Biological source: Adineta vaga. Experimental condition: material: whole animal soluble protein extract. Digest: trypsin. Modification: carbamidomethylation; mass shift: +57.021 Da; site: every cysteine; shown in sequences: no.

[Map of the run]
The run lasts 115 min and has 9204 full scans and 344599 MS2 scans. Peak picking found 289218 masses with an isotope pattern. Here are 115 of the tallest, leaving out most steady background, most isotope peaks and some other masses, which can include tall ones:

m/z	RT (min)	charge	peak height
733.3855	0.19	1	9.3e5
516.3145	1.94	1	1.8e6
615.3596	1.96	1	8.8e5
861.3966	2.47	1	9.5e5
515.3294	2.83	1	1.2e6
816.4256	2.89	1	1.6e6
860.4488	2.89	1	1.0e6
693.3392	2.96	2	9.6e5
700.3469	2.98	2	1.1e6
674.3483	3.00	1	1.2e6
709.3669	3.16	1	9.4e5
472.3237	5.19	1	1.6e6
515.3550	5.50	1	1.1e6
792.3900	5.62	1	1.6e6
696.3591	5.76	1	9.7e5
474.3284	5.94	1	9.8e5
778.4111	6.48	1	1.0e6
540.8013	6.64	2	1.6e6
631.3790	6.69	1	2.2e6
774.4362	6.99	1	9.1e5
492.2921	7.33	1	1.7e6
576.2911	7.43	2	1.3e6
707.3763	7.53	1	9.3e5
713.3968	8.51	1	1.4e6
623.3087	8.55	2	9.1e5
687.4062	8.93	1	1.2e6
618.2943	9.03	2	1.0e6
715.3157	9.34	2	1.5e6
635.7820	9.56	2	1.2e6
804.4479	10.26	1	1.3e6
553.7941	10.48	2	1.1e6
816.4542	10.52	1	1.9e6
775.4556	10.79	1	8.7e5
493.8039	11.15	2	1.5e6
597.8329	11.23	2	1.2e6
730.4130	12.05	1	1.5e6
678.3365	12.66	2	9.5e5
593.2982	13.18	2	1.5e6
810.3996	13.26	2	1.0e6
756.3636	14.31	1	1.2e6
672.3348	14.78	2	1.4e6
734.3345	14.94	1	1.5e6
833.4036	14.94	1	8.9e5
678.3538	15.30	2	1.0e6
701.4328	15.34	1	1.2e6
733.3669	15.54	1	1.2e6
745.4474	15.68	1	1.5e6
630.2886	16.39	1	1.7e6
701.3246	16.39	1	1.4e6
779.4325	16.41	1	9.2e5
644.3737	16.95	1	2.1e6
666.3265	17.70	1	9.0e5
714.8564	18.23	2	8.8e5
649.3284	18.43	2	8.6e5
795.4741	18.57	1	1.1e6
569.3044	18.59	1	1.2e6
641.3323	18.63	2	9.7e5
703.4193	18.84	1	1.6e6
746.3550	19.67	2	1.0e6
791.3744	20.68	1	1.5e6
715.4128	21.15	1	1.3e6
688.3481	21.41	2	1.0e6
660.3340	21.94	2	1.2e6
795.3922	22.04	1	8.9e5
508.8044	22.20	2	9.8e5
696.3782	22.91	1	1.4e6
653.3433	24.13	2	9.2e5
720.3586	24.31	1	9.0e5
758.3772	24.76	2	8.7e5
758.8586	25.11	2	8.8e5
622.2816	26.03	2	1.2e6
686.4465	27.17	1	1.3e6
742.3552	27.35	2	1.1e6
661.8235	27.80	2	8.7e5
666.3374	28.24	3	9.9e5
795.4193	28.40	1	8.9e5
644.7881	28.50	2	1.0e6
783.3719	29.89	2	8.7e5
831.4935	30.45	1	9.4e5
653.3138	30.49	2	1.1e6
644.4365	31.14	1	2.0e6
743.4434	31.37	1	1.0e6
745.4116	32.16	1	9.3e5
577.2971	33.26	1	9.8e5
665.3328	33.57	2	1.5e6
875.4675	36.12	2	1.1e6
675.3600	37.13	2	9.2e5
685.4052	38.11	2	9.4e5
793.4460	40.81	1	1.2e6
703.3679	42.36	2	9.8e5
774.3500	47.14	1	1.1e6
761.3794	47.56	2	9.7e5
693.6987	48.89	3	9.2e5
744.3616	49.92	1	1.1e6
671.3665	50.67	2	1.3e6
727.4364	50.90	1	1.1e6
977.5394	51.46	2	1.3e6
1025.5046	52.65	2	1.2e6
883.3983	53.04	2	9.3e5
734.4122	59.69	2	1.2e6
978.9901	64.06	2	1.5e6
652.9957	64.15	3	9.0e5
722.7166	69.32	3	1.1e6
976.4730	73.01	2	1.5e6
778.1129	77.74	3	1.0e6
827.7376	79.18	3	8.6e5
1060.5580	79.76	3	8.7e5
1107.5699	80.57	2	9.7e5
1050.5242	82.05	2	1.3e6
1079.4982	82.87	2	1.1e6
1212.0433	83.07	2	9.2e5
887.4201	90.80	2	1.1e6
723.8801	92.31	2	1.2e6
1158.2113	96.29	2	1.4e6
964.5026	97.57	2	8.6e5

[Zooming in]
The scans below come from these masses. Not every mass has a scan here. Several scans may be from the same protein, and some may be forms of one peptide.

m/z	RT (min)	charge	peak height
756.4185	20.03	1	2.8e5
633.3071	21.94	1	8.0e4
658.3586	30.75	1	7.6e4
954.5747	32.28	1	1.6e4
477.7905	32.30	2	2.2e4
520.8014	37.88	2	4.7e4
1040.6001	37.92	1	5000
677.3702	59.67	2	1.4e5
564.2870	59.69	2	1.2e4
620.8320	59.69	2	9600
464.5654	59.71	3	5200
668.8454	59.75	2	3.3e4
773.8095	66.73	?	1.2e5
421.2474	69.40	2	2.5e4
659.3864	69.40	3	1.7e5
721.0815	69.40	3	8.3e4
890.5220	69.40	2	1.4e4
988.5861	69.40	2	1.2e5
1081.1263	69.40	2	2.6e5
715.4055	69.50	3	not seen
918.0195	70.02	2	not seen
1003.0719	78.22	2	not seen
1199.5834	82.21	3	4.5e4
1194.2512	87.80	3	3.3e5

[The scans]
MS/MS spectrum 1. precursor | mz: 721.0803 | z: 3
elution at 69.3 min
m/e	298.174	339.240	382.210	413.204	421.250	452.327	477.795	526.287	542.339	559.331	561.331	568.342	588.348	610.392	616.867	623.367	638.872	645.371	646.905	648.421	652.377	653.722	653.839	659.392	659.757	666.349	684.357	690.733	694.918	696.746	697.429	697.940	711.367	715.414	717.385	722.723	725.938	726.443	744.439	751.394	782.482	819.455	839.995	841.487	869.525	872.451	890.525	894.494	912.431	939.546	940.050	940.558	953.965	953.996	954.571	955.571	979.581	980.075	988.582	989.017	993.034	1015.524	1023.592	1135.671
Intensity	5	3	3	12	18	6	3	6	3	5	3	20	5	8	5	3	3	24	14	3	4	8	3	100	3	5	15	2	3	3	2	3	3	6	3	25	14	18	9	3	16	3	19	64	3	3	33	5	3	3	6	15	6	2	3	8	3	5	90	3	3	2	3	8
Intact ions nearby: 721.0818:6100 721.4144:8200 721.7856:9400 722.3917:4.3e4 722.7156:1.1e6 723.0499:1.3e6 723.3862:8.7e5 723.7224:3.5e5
What each peak is:
m/z 298.174: int PVT
m/z 339.240: int PIK
m/z 382.210: b4
m/z 413.204: int PVTD
m/z 421.250: y9(2+)
m/z 477.795: y10(2+)
m/z 526.287: int PVTDI
m/z 588.348: y6
m/z 645.371: y7
m/z 646.905: y13(2+)
m/z 659.392: y20(3+)
m/z 697.429: y14(2+)
m/z 711.367: b7
m/z 715.414: precursor-17(3+)
m/z 725.938: y15(2+)
m/z 726.443: y15(2+) M+1
m/z 744.439: y8
m/z 782.482: y16(2+)
m/z 839.995: y17(2+)
m/z 841.487: y9
m/z 890.525: y18(2+)
m/z 940.050: y19(2+)
m/z 954.571: y10
m/z 979.581: y20-18(2+)
m/z 980.075: y20-17(2+)
m/z 988.582: y20(2+)
Candidate sequences:
#1 GQPVTDIGTPIKIPVGAATLGR (prob. 0.99)
Source protein: ATP synthase subunit beta (JYZ213_LOCUS24259, A0A818NDU0, Adineta steineri)

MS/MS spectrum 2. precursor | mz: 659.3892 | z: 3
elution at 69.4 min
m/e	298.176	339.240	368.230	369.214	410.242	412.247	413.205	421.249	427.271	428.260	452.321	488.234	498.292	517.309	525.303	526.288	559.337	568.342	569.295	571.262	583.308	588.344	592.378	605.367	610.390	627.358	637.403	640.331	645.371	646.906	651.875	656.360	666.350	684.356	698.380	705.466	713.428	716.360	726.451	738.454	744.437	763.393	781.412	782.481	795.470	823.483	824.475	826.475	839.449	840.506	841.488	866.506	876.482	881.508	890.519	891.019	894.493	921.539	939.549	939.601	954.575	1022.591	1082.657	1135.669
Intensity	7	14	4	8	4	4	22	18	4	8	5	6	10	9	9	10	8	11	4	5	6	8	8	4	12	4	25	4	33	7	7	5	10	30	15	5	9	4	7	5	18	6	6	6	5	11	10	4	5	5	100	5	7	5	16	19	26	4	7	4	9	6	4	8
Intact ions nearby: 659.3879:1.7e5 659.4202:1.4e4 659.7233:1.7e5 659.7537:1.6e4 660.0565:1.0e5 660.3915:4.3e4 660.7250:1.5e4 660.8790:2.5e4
Compared with scan 1, the neutral mass is about 185.07 Da lighter. The two peak together, so the shorter may have broken off the longer in the ion source. Recurring here: scan 1's y7, y8, y9, y9(2+), y10, y13(2+), y16(2+) and y18(2+). Shifted by that mass: scan 1's b7 to 526.288 (b5 here).
What each peak is:
m/z 298.176: b3
m/z 339.240: int PIK
m/z 369.214: int IGTP
m/z 412.247: y9-18(2+)
m/z 413.205: b4
m/z 421.249: y9(2+)
m/z 428.260: y4-18
m/z 452.321: int PIKI
m/z 498.292: a5
m/z 517.309: y5
m/z 526.288: b5
m/z 559.337: b11-18(2+)
m/z 568.342: b11(2+)
m/z 583.308: b6
m/z 588.344: y6
m/z 627.358: y7-18
m/z 645.371: y7
m/z 646.906: y13(2+)
m/z 656.360: a7
m/z 666.350: b7-18
m/z 684.356: b7
m/z 744.437: y8
m/z 763.393: b8-18
m/z 781.412: b8
m/z 782.481: y16(2+)
m/z 823.483: y9-18
m/z 841.488: y9
m/z 876.482: b9-18
m/z 881.508: y18-18(2+)
m/z 890.519: y18(2+)
m/z 891.019: y18(2+) M+1
m/z 894.493: b9
m/z 954.575: y10
m/z 1022.591: b10
m/z 1082.657: y11
m/z 1135.669: b11
Candidate sequences:
#1 PVTDIGTPIKIPVGAATLGR (prob. 0.99)
Source protein: ATP synthase subunit beta (JYZ213_LOCUS24259, A0A818NDU0, Adineta steineri)

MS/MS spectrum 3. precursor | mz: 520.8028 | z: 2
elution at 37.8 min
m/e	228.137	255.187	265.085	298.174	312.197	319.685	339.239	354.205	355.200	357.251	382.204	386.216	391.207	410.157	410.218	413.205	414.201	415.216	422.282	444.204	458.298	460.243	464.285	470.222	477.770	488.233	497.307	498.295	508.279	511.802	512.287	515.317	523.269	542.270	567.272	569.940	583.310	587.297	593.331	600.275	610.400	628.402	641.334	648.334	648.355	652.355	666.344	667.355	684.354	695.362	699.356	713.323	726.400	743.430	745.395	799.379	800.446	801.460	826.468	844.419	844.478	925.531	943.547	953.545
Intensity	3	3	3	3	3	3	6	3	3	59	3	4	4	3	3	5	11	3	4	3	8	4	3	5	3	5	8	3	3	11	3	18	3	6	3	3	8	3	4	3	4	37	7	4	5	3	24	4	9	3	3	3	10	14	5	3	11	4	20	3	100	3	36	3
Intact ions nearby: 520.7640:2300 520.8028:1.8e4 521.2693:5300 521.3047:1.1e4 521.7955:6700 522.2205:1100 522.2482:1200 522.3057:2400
Against scan 2, this peptide measures about 935.55 Da lighter. Shared peaks include that scan's b3, b4, b6 and b7.
What each peak is:
m/z 298.174: b3
m/z 339.239: y3-18
m/z 357.251: y3
m/z 413.205: b4
m/z 458.298: y4
m/z 497.307: y5-18
m/z 498.295: y5-17
m/z 508.279: b5-18
m/z 511.802: precursor-18(2+)
m/z 512.287: precursor-17(2+)
m/z 515.317: y5
m/z 583.310: b6
m/z 610.400: y6-18
m/z 628.402: y6
m/z 666.344: b7-18
m/z 684.354: b7
m/z 726.400: y7-17
m/z 743.430: y7
m/z 826.468: y8-18
m/z 844.478: y8
m/z 925.531: y9-18
m/z 943.547: y9
Candidate sequences:
#1 PVTDIGTPIK (prob. 0.99)
Source protein: ATP synthase subunit beta (JYZ213_LOCUS24259, A0A818NDU0, Adineta steineri)

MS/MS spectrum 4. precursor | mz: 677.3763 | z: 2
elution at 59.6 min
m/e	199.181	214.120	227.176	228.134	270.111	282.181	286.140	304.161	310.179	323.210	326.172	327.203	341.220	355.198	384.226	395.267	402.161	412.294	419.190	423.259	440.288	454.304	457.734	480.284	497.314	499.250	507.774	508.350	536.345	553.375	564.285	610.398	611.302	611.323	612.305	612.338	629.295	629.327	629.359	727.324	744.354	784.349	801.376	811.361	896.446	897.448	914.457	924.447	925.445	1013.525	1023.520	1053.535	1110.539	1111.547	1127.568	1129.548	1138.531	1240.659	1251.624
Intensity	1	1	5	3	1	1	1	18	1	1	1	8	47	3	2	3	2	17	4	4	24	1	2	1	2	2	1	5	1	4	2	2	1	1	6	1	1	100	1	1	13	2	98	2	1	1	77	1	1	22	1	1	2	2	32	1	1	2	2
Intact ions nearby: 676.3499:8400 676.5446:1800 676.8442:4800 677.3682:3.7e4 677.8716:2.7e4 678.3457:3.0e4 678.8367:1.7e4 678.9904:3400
What each peak is:
m/z 199.181: a2
m/z 214.120: int NV
m/z 227.176: b2
m/z 228.134: int IN
m/z 270.111: int GDP
m/z 286.140: int IGD
m/z 304.161: y2
m/z 323.210: b3-18
m/z 326.172: int DPI
m/z 327.203: int INV
m/z 341.220: b3
m/z 384.226: int NVIG
m/z 402.161: y3-17
m/z 412.294: a4
m/z 419.190: y3
m/z 423.259: b4-17
m/z 440.288: b4
m/z 457.734: y8(2+)
m/z 536.345: b5-17
m/z 553.375: b5
m/z 564.285: y10(2+)
m/z 610.398: b6
m/z 611.323: y5-18
m/z 612.305: y5-17
m/z 629.327: y5
m/z 727.324: y6-17
m/z 744.354: y6
m/z 784.349: y7-17
m/z 801.376: y7
m/z 896.446: y8-18
m/z 897.448: y8-18 M+1
m/z 914.457: y8
m/z 1013.525: y9
m/z 1110.539: y10-17
m/z 1111.547: y10-17 M+1
m/z 1127.568: y10
m/z 1240.659: y11
Candidate sequences:
#1 IINVIGDPIDER (prob. 0.99)
Source protein: ATP synthase subunit beta (JYZ213_LOCUS24259, A0A818NDU0, Adineta steineri)

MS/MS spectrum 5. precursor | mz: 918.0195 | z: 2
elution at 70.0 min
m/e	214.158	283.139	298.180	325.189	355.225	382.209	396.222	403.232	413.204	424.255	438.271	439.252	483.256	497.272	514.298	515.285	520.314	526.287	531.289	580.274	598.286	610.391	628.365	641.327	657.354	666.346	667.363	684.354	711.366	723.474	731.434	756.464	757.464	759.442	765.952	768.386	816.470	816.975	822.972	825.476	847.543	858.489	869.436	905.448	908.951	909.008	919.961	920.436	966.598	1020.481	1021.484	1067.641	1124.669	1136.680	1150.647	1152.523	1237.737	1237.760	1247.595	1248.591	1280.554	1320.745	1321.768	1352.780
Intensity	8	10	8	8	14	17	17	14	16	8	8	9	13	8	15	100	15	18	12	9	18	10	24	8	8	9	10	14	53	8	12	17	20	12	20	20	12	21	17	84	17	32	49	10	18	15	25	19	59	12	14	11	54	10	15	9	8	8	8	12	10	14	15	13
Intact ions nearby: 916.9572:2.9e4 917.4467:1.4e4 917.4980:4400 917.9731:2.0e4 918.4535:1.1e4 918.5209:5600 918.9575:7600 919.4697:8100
Relative to scan 1, this peptide measures about 326.19 Da lighter. The peaks in common include that scan's b4 and b7. Shifted by that mass, divided by the ion's charge: that scan's y9 to 515.285 (y6 here), y10 to 628.365 (y7 here), y20(2+) to 825.476 (y17(2+) here).
What each peak is:
m/z 283.139: b3
m/z 325.189: int QPV
m/z 382.209: b4
m/z 396.222: int PVGAA
m/z 413.204: int PVTD
m/z 483.256: b5
m/z 497.272: y6-18
m/z 515.285: y6
m/z 526.287: int PVTDI
m/z 580.274: b6-18
m/z 598.286: b6
m/z 628.365: y7
m/z 711.366: b7
m/z 756.464: y8
m/z 768.386: b8
m/z 816.470: y17-18(2+)
m/z 816.975: y17-17(2+)
m/z 822.972: b17(2+)
m/z 825.476: y17(2+)
m/z 858.489: b18(2+)
m/z 869.436: b9
m/z 909.008: precursor-18(2+)
m/z 966.598: y10
m/z 1067.641: y11
m/z 1124.669: y12
m/z 1237.760: y13
m/z 1320.745: b13
m/z 1352.780: y14
Candidate sequences:
#1 GQPVTDIGTPIKIPVGAAT (prob. 0.99)
Source protein: ATP synthase subunit beta (JYZ213_LOCUS24259, A0A818NDU0, Adineta steineri)

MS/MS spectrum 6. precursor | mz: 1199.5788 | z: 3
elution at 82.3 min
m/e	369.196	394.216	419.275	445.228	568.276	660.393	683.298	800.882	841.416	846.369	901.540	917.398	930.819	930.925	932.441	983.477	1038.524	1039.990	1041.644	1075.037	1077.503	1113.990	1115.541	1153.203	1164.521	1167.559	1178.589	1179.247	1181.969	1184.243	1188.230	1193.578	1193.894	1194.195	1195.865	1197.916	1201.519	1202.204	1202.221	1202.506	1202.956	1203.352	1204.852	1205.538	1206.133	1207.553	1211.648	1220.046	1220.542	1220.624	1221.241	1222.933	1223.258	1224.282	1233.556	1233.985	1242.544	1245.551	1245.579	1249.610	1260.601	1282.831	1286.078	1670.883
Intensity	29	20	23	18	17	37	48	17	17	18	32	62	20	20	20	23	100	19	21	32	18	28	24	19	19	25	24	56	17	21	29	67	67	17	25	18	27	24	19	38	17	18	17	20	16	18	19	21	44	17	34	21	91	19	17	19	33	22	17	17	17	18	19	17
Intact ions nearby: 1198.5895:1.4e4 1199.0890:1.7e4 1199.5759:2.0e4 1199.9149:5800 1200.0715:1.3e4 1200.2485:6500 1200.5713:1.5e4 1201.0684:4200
What each peak is: none
Candidate sequences: unknown

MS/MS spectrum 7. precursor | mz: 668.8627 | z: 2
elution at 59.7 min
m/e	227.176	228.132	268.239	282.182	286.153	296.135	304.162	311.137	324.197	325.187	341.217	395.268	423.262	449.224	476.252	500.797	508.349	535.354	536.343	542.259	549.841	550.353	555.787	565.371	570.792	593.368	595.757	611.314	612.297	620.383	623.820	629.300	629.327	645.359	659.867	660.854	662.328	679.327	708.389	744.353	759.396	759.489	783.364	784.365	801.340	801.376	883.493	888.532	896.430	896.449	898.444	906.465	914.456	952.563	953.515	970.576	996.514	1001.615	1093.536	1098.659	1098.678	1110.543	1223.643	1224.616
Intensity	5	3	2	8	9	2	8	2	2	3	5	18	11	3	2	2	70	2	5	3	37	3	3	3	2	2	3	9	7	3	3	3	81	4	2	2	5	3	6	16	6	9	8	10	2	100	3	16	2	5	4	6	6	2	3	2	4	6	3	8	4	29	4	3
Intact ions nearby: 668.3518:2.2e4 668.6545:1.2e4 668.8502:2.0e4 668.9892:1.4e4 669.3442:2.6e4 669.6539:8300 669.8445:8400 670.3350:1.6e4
What each peak is:
m/z 227.176: b2
m/z 286.153: y2-18
m/z 304.162: y2
m/z 324.197: b3
m/z 395.268: a4
m/z 423.262: b4
m/z 449.224: y8-17(2+)
m/z 508.349: a5
m/z 536.343: b5
m/z 565.371: a6
m/z 593.368: b6
m/z 611.314: y5-18
m/z 612.297: y5-17
m/z 629.327: y5
m/z 708.389: b7
m/z 744.353: y6
m/z 783.364: y7-18
m/z 801.376: y7
m/z 896.449: y8-18
m/z 914.456: y8
m/z 996.514: y9-17
m/z 1110.543: y10
m/z 1223.643: y11
Candidate sequences:
#1 IIN(-17.03)VIGDPIDER (prob. 0.50)
Source protein: ATP synthase subunit beta (JYZ213_LOCUS24259, A0A818NDU0, Adineta steineri), if the peptide is right

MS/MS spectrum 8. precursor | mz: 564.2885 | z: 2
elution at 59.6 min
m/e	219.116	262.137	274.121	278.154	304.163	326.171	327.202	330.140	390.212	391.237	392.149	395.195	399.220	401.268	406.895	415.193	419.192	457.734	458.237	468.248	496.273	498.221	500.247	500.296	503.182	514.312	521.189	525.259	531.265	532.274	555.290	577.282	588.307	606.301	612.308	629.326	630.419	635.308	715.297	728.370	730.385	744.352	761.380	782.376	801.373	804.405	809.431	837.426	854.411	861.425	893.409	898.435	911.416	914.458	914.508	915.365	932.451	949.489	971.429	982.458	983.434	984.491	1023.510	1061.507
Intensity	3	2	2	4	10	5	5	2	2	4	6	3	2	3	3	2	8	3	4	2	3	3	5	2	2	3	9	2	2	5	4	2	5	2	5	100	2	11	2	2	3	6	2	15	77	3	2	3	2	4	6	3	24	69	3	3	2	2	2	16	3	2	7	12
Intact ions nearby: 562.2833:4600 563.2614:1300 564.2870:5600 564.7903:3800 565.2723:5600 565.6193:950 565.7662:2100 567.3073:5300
Against scan 4, this peptide measures about 226.18 Da lighter. The two peak together, so the shorter may have broken off the longer in the ion source. The peaks in common include scan 4's y2, y3, y5, y6, y7, y8 and y8(2+). Moved by the same mass: scan 4's b5 to 327.202 (b3 here).
What each peak is:
m/z 304.163: y2
m/z 326.171: int DPI
m/z 327.202: b3
m/z 419.192: y3
m/z 457.734: y8(2+)
m/z 532.274: y4
m/z 555.290: precursor-18(2+)
m/z 612.308: y5-17
m/z 629.326: y5
m/z 744.352: y6
m/z 801.373: y7
m/z 914.458: y8
Candidate sequences:
#1 NVIGDPIDER (prob. 0.99)
Source protein: ATP synthase subunit beta (JYZ213_LOCUS24259, A0A818NDU0, Adineta steineri)

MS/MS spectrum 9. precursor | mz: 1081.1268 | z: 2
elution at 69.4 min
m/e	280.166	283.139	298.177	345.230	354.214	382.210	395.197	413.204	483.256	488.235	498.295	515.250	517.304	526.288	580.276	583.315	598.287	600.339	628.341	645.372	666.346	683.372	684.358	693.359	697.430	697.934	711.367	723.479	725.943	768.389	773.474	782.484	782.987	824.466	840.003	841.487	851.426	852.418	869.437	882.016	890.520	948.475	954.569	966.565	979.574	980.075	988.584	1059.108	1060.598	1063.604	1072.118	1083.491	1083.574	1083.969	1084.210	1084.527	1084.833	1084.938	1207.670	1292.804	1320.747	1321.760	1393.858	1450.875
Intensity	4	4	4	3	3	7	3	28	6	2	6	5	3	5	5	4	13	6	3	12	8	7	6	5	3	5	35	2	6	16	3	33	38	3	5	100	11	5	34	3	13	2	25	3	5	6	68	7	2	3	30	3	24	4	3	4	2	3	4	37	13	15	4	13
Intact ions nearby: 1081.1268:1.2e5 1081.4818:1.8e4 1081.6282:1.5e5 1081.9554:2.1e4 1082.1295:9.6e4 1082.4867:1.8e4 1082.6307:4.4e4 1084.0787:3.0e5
The same neutral mass as scan 1, in a different charge state and at about the same time. Shared peaks include that scan's y9, y10, y14(2+), y15(2+), y16(2+), y17(2+), y18(2+) and y20(2+).
What each peak is:
m/z 280.166: int PVT-18
m/z 283.139: b3
m/z 298.177: int PVT
m/z 345.230: y3
m/z 354.214: a4
m/z 382.210: b4
m/z 413.204: int PVTD
m/z 483.256: b5
m/z 517.304: y5
m/z 526.288: int PVTDI
m/z 580.276: b6-18
m/z 598.287: b6
m/z 628.341: y7-17
m/z 645.372: y7
m/z 683.372: a7
m/z 693.359: b7-18
m/z 697.430: y14(2+)
m/z 697.934: y14(2+) M+1
m/z 711.367: b7
m/z 725.943: y15(2+)
m/z 768.389: b8
m/z 773.474: y16-18(2+)
m/z 782.484: y16(2+)
m/z 782.987: y16(2+) M+1
m/z 824.466: y9-17
m/z 840.003: y17(2+)
m/z 841.487: y9
m/z 851.426: b9-18
m/z 852.418: b9-17
m/z 869.437: b9
m/z 882.016: y18-17(2+)
m/z 890.520: y18(2+)
m/z 948.475: b10-18
m/z 954.569: y10
m/z 979.574: y20-18(2+)
m/z 980.075: y20-17(2+)
m/z 988.584: y20(2+)
m/z 1072.118: precursor-18(2+)
m/z 1207.670: b12
m/z 1292.804: y13
m/z 1320.747: b13
m/z 1321.760: b13 M+1
m/z 1393.858: y14
m/z 1450.875: y15
Candidate sequences:
#1 GQPVTDIGTPIKIPVGAATLGR (prob. 0.99)
Source protein: ATP synthase subunit beta (JYZ213_LOCUS24259, A0A818NDU0, Adineta steineri)

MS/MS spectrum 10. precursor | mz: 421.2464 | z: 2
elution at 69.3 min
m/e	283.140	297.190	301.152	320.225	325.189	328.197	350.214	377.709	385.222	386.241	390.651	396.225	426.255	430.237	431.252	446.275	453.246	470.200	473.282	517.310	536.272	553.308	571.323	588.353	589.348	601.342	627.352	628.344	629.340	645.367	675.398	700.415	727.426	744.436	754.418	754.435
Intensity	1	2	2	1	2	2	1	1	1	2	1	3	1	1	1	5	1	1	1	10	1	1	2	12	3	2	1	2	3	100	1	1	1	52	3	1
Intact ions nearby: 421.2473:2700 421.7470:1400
Against scan 2, the neutral mass is about 1134.67 Da lighter. The two peak together, so the shorter may have broken off the longer in the ion source. The peaks in common include that scan's y5, y6, y7 and y8.
What each peak is:
m/z 297.190: a4
m/z 301.152: int GAAT
m/z 325.189: b4
m/z 328.197: y3-17
m/z 396.225: b5
m/z 446.275: y4
m/z 517.310: y5
m/z 571.323: y6-17
m/z 588.353: y6
m/z 627.352: y7-18
m/z 628.344: y7-17
m/z 645.367: y7
m/z 744.436: y8
Candidate sequences:
#1 PVGAATLGR (prob. 0.99)
Source protein: ATP synthase subunit beta (JYZ213_LOCUS24259, A0A818NDU0, Adineta steineri)

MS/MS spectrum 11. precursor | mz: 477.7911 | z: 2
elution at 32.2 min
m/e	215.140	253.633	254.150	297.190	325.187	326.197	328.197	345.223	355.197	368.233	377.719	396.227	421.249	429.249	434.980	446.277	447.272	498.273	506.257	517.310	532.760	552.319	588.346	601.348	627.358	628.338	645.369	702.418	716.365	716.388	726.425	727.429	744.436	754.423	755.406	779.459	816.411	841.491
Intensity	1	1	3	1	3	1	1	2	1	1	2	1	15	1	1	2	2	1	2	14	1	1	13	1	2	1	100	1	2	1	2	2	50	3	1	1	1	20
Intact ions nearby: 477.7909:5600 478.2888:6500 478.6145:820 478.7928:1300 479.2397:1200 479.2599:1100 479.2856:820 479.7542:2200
Against scan 10, the neutral mass is about 113.09 Da heavier. The peaks in common include scan 10's y4, y5, y6, y7 and y8.
What each peak is:
m/z 215.140: int TL
m/z 254.150: int PVG
m/z 325.187: int PVGA
m/z 328.197: y3-17
m/z 345.223: y3
m/z 396.227: int PVGAA
m/z 421.249: y9(2+)
m/z 429.249: y4-17
m/z 446.277: y4
m/z 517.310: y5
m/z 588.346: y6
m/z 627.358: y7-18
m/z 628.338: y7-17
m/z 645.369: y7
m/z 726.425: y8-18
m/z 744.436: y8
m/z 841.491: y9
Candidate sequences:
#1 IPVGAATLGR (prob. 0.99)
Source protein: ATP synthase subunit beta (JYZ213_LOCUS24259, A0A818NDU0, Adineta steineri)

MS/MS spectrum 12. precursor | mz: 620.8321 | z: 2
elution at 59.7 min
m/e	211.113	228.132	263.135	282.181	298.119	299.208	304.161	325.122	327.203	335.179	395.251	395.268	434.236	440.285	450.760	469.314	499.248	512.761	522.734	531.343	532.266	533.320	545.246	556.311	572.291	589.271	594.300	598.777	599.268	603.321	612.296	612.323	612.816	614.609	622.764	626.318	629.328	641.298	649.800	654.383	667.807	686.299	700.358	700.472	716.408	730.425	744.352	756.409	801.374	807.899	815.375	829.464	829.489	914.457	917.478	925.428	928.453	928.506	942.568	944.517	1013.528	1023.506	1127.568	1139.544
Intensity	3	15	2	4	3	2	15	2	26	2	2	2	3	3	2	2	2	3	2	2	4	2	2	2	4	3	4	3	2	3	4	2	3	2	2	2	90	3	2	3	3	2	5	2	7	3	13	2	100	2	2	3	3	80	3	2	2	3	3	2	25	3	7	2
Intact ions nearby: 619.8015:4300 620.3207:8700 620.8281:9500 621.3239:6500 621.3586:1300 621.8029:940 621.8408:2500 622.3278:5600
Relative to scan 8, the neutral mass is about 113.09 Da heavier. The two peak together, so the shorter may have broken off the longer in the ion source. The peaks in common include that scan's y2, y4, y5, y6, y7 and y8. Shifted by that mass: scan 8's b3 to 440.285 (b4 here).
What each peak is:
m/z 228.132: b2
m/z 299.208: a3
m/z 304.161: y2
m/z 327.203: b3
m/z 440.285: b4
m/z 532.266: y4
m/z 612.296: y5-17
m/z 629.328: y5
m/z 744.352: y6
m/z 801.374: y7
m/z 914.457: y8
m/z 1013.528: y9
m/z 1127.568: y10
Candidate sequences:
#1 INVIGDPIDER (prob. 0.99)
Source protein: ATP synthase subunit beta (JYZ213_LOCUS24259, A0A818NDU0, Adineta steineri)

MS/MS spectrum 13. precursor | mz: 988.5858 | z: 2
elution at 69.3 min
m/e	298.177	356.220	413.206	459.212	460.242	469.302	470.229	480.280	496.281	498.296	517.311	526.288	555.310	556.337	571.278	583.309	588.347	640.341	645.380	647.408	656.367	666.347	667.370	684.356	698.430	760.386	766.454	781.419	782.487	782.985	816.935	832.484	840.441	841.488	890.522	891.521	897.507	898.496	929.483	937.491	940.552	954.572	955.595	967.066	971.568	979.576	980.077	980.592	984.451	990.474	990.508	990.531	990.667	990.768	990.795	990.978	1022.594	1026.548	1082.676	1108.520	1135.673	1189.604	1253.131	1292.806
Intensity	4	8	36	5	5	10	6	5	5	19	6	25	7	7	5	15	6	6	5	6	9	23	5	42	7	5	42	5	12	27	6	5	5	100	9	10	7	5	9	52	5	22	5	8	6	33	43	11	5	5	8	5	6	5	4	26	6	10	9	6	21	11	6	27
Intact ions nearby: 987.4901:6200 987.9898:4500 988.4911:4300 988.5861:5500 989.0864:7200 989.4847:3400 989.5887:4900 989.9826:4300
Same neutral mass as scan 2, at another charge and at about the same time. The peaks in common include that scan's y5, y6, y7, y9, y10, y11, y16(2+) and y18(2+).
What each peak is:
m/z 298.177: b3
m/z 413.206: b4
m/z 498.296: a5
m/z 517.311: y5
m/z 526.288: b5
m/z 583.309: b6
m/z 588.347: y6
m/z 645.380: y7
m/z 656.367: a7
m/z 666.347: b7-18
m/z 684.356: b7
m/z 781.419: b8
m/z 782.487: y16(2+)
m/z 841.488: y9
m/z 890.522: y18(2+)
m/z 954.572: y10
m/z 979.576: precursor-18(2+)
m/z 980.077: precursor-17(2+)
m/z 1022.594: b10
m/z 1082.676: y11
m/z 1135.673: b11
m/z 1292.806: y13
Candidate sequences:
#1 PVTDIGTPIKIPVGAATLGR (prob. 0.99)
Source protein: ATP synthase subunit beta (JYZ213_LOCUS24259, A0A818NDU0, Adineta steineri)

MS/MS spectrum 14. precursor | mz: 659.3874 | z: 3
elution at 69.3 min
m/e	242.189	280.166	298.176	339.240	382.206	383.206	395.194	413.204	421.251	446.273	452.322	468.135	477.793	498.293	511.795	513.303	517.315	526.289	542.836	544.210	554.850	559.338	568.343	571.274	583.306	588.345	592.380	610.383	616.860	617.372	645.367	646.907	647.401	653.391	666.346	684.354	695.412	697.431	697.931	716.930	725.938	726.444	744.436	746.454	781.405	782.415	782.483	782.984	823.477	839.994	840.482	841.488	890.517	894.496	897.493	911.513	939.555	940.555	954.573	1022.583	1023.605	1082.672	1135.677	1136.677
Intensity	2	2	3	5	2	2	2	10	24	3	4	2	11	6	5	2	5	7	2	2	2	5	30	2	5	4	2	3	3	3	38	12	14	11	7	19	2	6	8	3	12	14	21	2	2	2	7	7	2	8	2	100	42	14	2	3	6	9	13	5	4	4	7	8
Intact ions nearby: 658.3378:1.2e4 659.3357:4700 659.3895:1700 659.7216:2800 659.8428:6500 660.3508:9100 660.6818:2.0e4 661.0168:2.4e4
Same precursor as scan 2 and at about the same time. Shared peaks include scan 2's y8, y9, y9(2+), y10, y11, y13(2+), y16(2+) and y18(2+).
What each peak is:
m/z 280.166: b3-18
m/z 298.176: b3
m/z 339.240: int PIK
m/z 395.194: b4-18
m/z 413.204: b4
m/z 421.251: y9(2+)
m/z 446.273: y4
m/z 452.322: int PIKI
m/z 477.793: y10(2+)
m/z 498.293: a5
m/z 511.795: b10(2+)
m/z 517.315: y5
m/z 526.289: b5
m/z 559.338: b11-18(2+)
m/z 568.343: b11(2+)
m/z 583.306: b6
m/z 588.345: y6
m/z 616.860: b12(2+)
m/z 645.367: y7
m/z 646.907: y13(2+)
m/z 653.391: precursor-18(3+)
m/z 666.346: b7-18
m/z 684.354: b7
m/z 697.431: y14(2+)
m/z 697.931: y14(2+) M+1
m/z 716.930: y15-18(2+)
m/z 725.938: y15(2+)
m/z 726.444: y15(2+) M+1
m/z 744.436: y8
m/z 781.405: b8
m/z 782.483: y16(2+)
m/z 782.984: y16(2+) M+1
m/z 823.477: y9-18
m/z 839.994: y17(2+)
m/z 841.488: y9
m/z 890.517: y18(2+)
m/z 894.496: b9
m/z 954.573: y10
m/z 1022.583: b10
m/z 1082.672: y11
m/z 1135.677: b11
m/z 1136.677: b11 M+1
Candidate sequences:
#1 PVTDIGTPIKIPVGAATLGR (prob. 0.99)
Source protein: ATP synthase subunit beta (JYZ213_LOCUS24259, A0A818NDU0, Adineta steineri)

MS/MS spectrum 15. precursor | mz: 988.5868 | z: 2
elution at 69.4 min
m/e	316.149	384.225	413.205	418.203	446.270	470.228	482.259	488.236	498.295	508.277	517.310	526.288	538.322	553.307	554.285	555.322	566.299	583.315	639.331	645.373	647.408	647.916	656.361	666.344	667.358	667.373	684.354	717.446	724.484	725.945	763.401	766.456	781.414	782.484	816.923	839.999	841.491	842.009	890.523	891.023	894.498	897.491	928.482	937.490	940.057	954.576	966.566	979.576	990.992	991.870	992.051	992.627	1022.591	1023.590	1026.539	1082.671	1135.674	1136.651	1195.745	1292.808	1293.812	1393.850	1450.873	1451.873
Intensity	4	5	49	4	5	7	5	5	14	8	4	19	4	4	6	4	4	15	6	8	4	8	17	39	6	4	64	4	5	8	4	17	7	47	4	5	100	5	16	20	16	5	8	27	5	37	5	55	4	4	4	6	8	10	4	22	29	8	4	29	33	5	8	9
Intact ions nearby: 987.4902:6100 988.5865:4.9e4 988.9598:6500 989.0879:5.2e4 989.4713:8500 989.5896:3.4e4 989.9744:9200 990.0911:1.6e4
Same precursor as scan 13 and at about the same time. The peaks in common include that scan's y5, y7, y9, y10, y11, y13, y16(2+) and y18(2+).
What each peak is:
m/z 316.149: int VTD
m/z 413.205: b4
m/z 446.270: y4
m/z 498.295: a5
m/z 508.277: b5-18
m/z 517.310: y5
m/z 526.288: b5
m/z 583.315: b6
m/z 645.373: y7
m/z 656.361: a7
m/z 666.344: b7-18
m/z 684.354: b7
m/z 725.945: y15(2+)
m/z 763.401: b8-18
m/z 781.414: b8
m/z 782.484: y16(2+)
m/z 839.999: y17(2+)
m/z 841.491: y9
m/z 890.523: y18(2+)
m/z 891.023: y18(2+) M+1
m/z 894.498: b9
m/z 940.057: y19(2+)
m/z 954.576: y10
m/z 979.576: precursor-18(2+)
m/z 1022.591: b10
m/z 1082.671: y11
m/z 1135.674: b11
m/z 1195.745: y12
m/z 1292.808: y13
m/z 1293.812: y13 M+1
m/z 1393.850: y14
m/z 1450.873: y15
m/z 1451.873: y15 M+1
Candidate sequences:
#1 PVTDIGTPIKIPVGAATLGR (prob. 0.99)
Source protein: ATP synthase subunit beta (JYZ213_LOCUS24259, A0A818NDU0, Adineta steineri)

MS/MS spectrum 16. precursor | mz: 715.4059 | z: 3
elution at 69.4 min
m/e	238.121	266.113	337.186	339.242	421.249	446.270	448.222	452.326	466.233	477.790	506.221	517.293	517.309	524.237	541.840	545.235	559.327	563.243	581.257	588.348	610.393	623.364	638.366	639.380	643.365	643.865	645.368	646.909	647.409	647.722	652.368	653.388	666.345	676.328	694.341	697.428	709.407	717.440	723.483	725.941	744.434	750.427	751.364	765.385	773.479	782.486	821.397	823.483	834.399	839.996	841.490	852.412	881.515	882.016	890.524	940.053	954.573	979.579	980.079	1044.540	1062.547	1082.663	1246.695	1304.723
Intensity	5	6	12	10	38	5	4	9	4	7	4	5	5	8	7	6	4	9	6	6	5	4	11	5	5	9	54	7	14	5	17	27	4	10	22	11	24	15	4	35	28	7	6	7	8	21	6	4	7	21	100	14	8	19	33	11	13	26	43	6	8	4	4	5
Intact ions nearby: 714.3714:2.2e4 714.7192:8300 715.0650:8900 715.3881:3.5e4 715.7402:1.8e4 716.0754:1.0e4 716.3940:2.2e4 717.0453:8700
Against scan 1, this peptide measures about 17.02 Da lighter. Recurring here: that scan's y10(2+), y13(2+), y14(2+), y15(2+), y16(2+), y17(2+), y18(2+) and y19(2+). Shifted by that mass: that scan's b7 to 694.341.
What each peak is:
m/z 238.121: a3
m/z 266.113: b3
m/z 339.242: int PIK
m/z 421.249: y9(2+)
m/z 446.270: y4
m/z 448.222: b5-18
m/z 452.326: int PIKI
m/z 466.233: b5
m/z 477.790: y10(2+)
m/z 517.309: y5
m/z 541.840: y11(2+)
m/z 563.243: b6-18
m/z 581.257: b6
m/z 588.348: y6
m/z 643.365: b13-18(2+)
m/z 645.368: y7
m/z 646.909: y13(2+)
m/z 652.368: b13(2+)
m/z 666.345: a7
m/z 676.328: b7-18
m/z 694.341: b7
m/z 697.428: y14(2+)
m/z 709.407: precursor-18(3+)
m/z 725.941: y15(2+)
m/z 744.434: y8
m/z 750.427: b15(2+)
m/z 751.364: b8
m/z 773.479: y16-18(2+)
m/z 782.486: y16(2+)
m/z 823.483: y9-18
m/z 834.399: b9-18
m/z 839.996: y17(2+)
m/z 841.490: y9
m/z 852.412: b9
m/z 881.515: y18-18(2+)
m/z 882.016: y18-17(2+)
m/z 890.524: y18(2+)
m/z 940.053: y19(2+)
m/z 954.573: y10
m/z 979.579: y20-18(2+)
m/z 980.079: y20-17(2+)
m/z 1044.540: b11-18
m/z 1062.547: b11
m/z 1082.663: y11
Candidate sequences:
#1 GQ(-17.03)PVTDIGTPIKIPVGAATLGR (prob. 0.60)
Source protein: ATP synthase subunit beta (JYZ213_LOCUS24259, A0A818NDU0, Adineta steineri), if the peptide is right

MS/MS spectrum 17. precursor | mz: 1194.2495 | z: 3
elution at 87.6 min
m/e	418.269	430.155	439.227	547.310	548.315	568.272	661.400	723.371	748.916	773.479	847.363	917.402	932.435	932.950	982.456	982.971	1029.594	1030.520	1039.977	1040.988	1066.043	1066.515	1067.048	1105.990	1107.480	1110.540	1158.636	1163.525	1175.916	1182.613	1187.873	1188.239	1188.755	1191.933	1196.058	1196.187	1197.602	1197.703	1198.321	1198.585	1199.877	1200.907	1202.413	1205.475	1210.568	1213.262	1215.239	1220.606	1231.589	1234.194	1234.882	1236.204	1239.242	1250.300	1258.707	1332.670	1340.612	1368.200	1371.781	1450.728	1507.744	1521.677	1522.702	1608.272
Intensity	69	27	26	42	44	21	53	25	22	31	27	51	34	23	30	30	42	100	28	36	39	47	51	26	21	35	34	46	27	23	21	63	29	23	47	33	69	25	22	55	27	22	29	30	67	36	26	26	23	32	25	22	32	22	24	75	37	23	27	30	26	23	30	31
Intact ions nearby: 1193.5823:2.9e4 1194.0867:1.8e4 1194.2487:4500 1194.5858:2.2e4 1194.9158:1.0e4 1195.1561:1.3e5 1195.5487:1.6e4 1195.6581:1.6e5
What each peak is: none
Candidate sequences: unidentified

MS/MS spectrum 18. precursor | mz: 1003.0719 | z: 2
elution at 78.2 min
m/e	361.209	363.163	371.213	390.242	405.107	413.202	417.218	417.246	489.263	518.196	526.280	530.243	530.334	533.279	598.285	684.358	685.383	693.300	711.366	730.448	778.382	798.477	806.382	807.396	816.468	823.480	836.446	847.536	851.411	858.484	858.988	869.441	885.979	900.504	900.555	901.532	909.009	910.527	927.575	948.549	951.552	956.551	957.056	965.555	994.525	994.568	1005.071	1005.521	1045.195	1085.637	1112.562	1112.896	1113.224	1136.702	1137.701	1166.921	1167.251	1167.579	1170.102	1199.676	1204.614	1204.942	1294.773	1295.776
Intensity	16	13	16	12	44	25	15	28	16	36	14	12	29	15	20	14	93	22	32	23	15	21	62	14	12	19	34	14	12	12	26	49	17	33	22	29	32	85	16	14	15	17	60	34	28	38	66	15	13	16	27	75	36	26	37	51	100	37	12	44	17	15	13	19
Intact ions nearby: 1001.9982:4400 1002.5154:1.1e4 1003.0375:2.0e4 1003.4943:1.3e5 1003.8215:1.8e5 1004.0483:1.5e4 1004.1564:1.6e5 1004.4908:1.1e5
Relative to scan 1, the neutral mass is about 156.09 Da lighter. Recurring here: scan 1's b7. Shifted by that mass, divided by the ion's charge: scan 1's y9 to 685.383 (y8 here), y10 to 798.477 (y9 here), y20(2+) to 910.527 (y19(2+) here).
What each peak is:
m/z 361.209: y4
m/z 413.202: int PVTD
m/z 489.263: y6
m/z 598.285: b6
m/z 685.383: y8
m/z 711.366: b7
m/z 798.477: y9
m/z 851.411: b9-18
m/z 858.484: b18(2+)
m/z 869.441: b9
m/z 900.504: b19-17(2+)
m/z 901.532: y19-18(2+)
m/z 909.009: b19(2+)
m/z 910.527: y19(2+)
m/z 956.551: b20-18(2+)
m/z 957.056: b20-17(2+)
m/z 965.555: b20(2+)
m/z 994.568: precursor-17(2+)
m/z 1136.702: y12
m/z 1137.701: y12 M+1
m/z 1294.773: y14
m/z 1295.776: y14 M+1
Candidate sequences:
#1 GQPVTDIGTPIKIPVGAATLG (prob. 0.99)
Source protein: ATP synthase subunit beta (JYZ213_LOCUS24259, A0A818NDU0, Adineta steineri)

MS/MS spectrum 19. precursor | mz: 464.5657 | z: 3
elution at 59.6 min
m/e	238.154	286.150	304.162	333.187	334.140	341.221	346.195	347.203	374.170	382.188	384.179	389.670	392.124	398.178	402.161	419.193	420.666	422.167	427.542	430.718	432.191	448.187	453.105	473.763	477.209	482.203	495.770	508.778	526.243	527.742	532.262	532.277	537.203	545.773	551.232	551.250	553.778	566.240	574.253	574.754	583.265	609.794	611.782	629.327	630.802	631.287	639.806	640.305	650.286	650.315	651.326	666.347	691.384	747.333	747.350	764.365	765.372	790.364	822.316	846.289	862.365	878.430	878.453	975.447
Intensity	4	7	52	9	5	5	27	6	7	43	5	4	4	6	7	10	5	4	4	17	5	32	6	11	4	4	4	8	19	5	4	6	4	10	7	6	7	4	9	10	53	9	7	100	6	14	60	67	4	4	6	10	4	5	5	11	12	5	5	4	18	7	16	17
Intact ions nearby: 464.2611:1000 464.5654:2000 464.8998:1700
Compared with scan 4, this peptide measures about 37.94 Da heavier. Shared peaks include scan 4's b3, y2, y3 and y5. Shifted by that mass, divided by the ion's charge: that scan's y10(2+) to 583.265.
What each peak is:
m/z 286.150: y2-18
m/z 304.162: y2
m/z 341.221: b3
m/z 402.161: y3-17
m/z 419.193: y3
m/z 526.243: y9(2+)
m/z 532.277: y4
m/z 574.253: y10-18(2+)
m/z 574.754: y10-17(2+)
m/z 583.265: y10(2+)
m/z 629.327: y5
m/z 630.802: y11-18(2+)
m/z 631.287: y11-17(2+)
m/z 639.806: y11(2+)
m/z 640.305: y11(2+) M+1
Candidate sequences:
#1 IINVIGDPIDER, carrying a calcium ion in place of two protons (+37.947 Da) at an undetermined site (prob. 0.90)
Source protein: ATP synthase subunit beta (JYZ213_LOCUS24259, A0A818NDU0, Adineta steineri)

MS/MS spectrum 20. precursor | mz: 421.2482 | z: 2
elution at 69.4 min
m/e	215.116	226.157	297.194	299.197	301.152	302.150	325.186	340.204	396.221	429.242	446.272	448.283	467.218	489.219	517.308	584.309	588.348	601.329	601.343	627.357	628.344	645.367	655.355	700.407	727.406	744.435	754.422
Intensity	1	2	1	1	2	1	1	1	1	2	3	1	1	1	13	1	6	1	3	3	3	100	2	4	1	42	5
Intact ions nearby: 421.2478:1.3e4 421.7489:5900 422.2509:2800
The same precursor as scan 10 and at about the same time. Recurring here: that scan's b4, b5, y4, y5, y6, y7 and y8.
What each peak is:
m/z 215.116: y2-17
m/z 226.157: a3
m/z 297.194: a4
m/z 301.152: int GAAT
m/z 325.186: b4
m/z 396.221: b5
m/z 429.242: y4-17
m/z 446.272: y4
m/z 517.308: y5
m/z 588.348: y6
m/z 627.357: y7-18
m/z 628.344: y7-17
m/z 645.367: y7
m/z 727.406: y8-17
m/z 744.435: y8
Candidate sequences:
#1 PVGAATLGR (prob. 0.99)
Source protein: ATP synthase subunit beta (JYZ213_LOCUS24259, A0A818NDU0, Adineta steineri)

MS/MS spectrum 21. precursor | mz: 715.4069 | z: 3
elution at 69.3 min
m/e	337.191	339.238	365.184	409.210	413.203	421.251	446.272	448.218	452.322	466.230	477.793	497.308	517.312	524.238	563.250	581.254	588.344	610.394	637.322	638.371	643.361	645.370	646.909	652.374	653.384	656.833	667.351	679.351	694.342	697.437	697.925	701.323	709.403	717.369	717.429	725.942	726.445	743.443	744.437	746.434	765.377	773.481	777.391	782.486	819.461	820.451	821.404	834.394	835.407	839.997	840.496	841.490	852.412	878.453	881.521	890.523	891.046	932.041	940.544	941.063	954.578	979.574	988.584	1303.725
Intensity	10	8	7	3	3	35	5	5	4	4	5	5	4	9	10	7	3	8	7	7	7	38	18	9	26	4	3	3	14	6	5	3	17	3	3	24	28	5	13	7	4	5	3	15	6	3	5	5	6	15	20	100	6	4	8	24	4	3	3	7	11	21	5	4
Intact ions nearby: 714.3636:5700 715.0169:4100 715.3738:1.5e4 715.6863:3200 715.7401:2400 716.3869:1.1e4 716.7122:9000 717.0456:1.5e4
Compared with scan 1, the neutral mass is about 17.02 Da lighter. The peaks in common include that scan's y10(2+), y13(2+), y14(2+), y15(2+), y16(2+), y17(2+), y18(2+) and y20(2+). Moved by the same mass: scan 1's b4 to 365.184, b7 to 694.342.
What each peak is:
m/z 337.191: a4
m/z 339.238: int PIK
m/z 365.184: b4
m/z 409.210: int Q(-17.03)PVT
m/z 413.203: int PVTD
m/z 421.251: y9(2+)
m/z 446.272: y4
m/z 448.218: b5-18
m/z 452.322: int PIKI
m/z 466.230: b5
m/z 477.793: y10(2+)
m/z 517.312: y5
m/z 563.250: b6-18
m/z 581.254: b6
m/z 588.344: y6
m/z 643.361: b13-18(2+)
m/z 645.370: y7
m/z 646.909: y13(2+)
m/z 652.374: b13(2+)
m/z 694.342: b7
m/z 697.437: y14(2+)
m/z 709.403: precursor-18(3+)
m/z 717.429: y15-17(2+)
m/z 725.942: y15(2+)
m/z 726.445: y15(2+) M+1
m/z 744.437: y8
m/z 773.481: y16-18(2+)
m/z 782.486: y16(2+)
m/z 834.394: b9-18
m/z 839.997: y17(2+)
m/z 840.496: y17(2+) M+1
m/z 841.490: y9
m/z 852.412: b9
m/z 881.521: y18-18(2+)
m/z 890.523: y18(2+)
m/z 954.578: y10
m/z 979.574: y20-18(2+)
m/z 988.584: y20(2+)
m/z 1303.725: b13
Candidate sequences:
#1 GQ(-17.03)PVTDIGTPIKIPVGAATLGR (prob. 0.75)
Source protein: ATP synthase subunit beta (JYZ213_LOCUS24259, A0A818NDU0, Adineta steineri), if the peptide is right

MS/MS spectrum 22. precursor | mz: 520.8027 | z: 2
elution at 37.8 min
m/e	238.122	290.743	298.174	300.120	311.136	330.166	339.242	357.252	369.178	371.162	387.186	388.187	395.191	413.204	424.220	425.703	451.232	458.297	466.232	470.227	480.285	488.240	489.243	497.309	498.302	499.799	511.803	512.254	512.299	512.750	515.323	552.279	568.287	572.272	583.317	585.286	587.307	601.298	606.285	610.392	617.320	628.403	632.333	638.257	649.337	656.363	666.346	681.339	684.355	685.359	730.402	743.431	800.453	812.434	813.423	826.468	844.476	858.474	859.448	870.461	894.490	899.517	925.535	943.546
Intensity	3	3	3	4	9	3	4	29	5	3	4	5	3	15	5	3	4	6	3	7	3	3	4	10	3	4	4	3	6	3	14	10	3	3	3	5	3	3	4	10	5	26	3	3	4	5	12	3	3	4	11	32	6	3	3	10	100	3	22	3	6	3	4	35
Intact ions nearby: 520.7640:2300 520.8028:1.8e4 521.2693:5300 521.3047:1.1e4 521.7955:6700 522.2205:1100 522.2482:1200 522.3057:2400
The same precursor as scan 3 and at about the same time. Shared peaks include that scan's b7, y3, y4, y5, y6, y7, y8 and y9.
What each peak is:
m/z 298.174: b3
m/z 330.166: int TDI
m/z 339.242: y3-18
m/z 357.252: y3
m/z 387.186: int TDIG
m/z 395.191: b4-18
m/z 413.204: b4
m/z 458.297: y4
m/z 497.309: y5-18
m/z 511.803: precursor-18(2+)
m/z 515.323: y5
m/z 583.317: b6
m/z 610.392: y6-18
m/z 628.403: y6
m/z 656.363: a7
m/z 666.346: b7-18
m/z 684.355: b7
m/z 743.431: y7
m/z 826.468: y8-18
m/z 844.476: y8
m/z 894.490: b9
m/z 925.535: y9-18
m/z 943.546: y9
Candidate sequences:
#1 PVTDIGTPIK (prob. 0.99)
Source protein: ATP synthase subunit beta (JYZ213_LOCUS24259, A0A818NDU0, Adineta steineri)

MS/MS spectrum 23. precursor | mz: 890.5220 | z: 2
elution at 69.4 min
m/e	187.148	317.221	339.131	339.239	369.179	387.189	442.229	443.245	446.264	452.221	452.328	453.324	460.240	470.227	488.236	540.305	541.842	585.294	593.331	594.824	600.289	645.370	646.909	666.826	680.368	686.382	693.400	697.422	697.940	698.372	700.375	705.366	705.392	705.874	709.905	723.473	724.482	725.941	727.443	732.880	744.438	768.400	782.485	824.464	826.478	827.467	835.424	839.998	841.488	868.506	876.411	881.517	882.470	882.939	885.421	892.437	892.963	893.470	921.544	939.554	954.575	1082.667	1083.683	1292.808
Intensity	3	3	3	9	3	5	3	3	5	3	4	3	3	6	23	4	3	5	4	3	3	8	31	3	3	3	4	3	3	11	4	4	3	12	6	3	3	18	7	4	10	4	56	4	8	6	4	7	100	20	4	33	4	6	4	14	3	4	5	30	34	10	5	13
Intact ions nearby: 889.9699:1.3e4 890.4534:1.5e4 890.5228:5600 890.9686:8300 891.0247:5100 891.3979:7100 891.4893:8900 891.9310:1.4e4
Compared with scan 14, the neutral mass is about 196.11 Da lighter. The two peak together, so the shorter may have broken off the longer in the ion source. The peaks in common include that scan's y8, y9, y10, y11, y13(2+), y15(2+), y16(2+) and y17(2+). Moved by the same mass: scan 14's b6 to 387.189 (b4 here), b7 to 488.236 (b5 here), b8 to 585.294 (b6 here), b9 to 698.372 (b7 here), b11 to 939.554 (b9 here).
What each peak is:
m/z 339.239: int PIK
m/z 369.179: b4-18
m/z 387.189: b4
m/z 460.240: a5
m/z 470.227: b5-18
m/z 488.236: b5
m/z 541.842: y11(2+)
m/z 585.294: b6
m/z 645.370: y7
m/z 646.909: y13(2+)
m/z 680.368: b7-18
m/z 698.372: b7
m/z 709.905: b15-17(2+)
m/z 725.941: y15(2+)
m/z 744.438: y8
m/z 782.485: y16(2+)
m/z 824.464: y9-17
m/z 839.998: y17(2+)
m/z 841.488: y9
m/z 881.517: precursor-18(2+)
m/z 921.544: b9-18
m/z 939.554: b9
m/z 954.575: y10
m/z 1082.667: y11
m/z 1292.808: y13
Candidate sequences:
#1 TDIGTPIKIPVGAATLGR (prob. 0.99)
Source protein: ATP synthase subunit beta (JYZ213_LOCUS24259, A0A818NDU0, Adineta steineri)

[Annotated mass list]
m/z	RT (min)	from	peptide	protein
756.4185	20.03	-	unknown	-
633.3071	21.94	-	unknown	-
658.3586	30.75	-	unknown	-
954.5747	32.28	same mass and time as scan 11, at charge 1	IPVGAATLGR	ATP synthase subunit beta (A0A818NDU0)
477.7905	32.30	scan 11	IPVGAATLGR	ATP synthase subunit beta (A0A818NDU0)
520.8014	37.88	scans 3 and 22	PVTDIGTPIK	ATP synthase subunit beta (A0A818NDU0)
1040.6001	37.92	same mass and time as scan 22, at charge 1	PVTDIGTPIK	ATP synthase subunit beta (A0A818NDU0)
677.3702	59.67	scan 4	IINVIGDPIDER	ATP synthase subunit beta (A0A818NDU0)
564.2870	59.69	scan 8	NVIGDPIDER	ATP synthase subunit beta (A0A818NDU0)
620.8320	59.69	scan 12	INVIGDPIDER	ATP synthase subunit beta (A0A818NDU0)
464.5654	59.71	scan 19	IINVIGDPIDER + a calcium ion in place of two protons (+37.947 Da) (site open)	ATP synthase subunit beta (A0A818NDU0)
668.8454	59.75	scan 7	IIN(-17.03)VIGDPIDER (only a guess)	ATP synthase subunit beta (A0A818NDU0), if the peptide is right
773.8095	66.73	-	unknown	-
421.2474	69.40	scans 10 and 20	PVGAATLGR	ATP synthase subunit beta (A0A818NDU0)
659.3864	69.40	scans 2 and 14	PVTDIGTPIKIPVGAATLGR	ATP synthase subunit beta (A0A818NDU0)
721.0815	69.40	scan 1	GQPVTDIGTPIKIPVGAATLGR	ATP synthase subunit beta (A0A818NDU0)
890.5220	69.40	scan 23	TDIGTPIKIPVGAATLGR	ATP synthase subunit beta (A0A818NDU0)
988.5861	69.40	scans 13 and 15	PVTDIGTPIKIPVGAATLGR	ATP synthase subunit beta (A0A818NDU0)
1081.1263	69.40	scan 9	GQPVTDIGTPIKIPVGAATLGR	ATP synthase subunit beta (A0A818NDU0)
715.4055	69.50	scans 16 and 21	GQ(-17.03)PVTDIGTPIKIPVGAATLGR (uncertain)	ATP synthase subunit beta (A0A818NDU0), if the peptide is right
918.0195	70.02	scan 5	GQPVTDIGTPIKIPVGAAT	ATP synthase subunit beta (A0A818NDU0)
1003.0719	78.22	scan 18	GQPVTDIGTPIKIPVGAATLG	ATP synthase subunit beta (A0A818NDU0)
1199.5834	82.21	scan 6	unknown	-
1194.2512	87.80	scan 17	unknown	-

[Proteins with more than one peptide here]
- Scans 1, 2, 3, 4, 5, 8, 9, 10, 11, 12, 13, 14, 15, 18, 19, 20, 22 and 23: 11 peptides of ATP synthase subunit beta (JYZ213_LOCUS24259, A0A818NDU0, Adineta steineri). These scans cover residues 161-194 of its 566 residues. Scans 7, 16 and 21 may belong here too.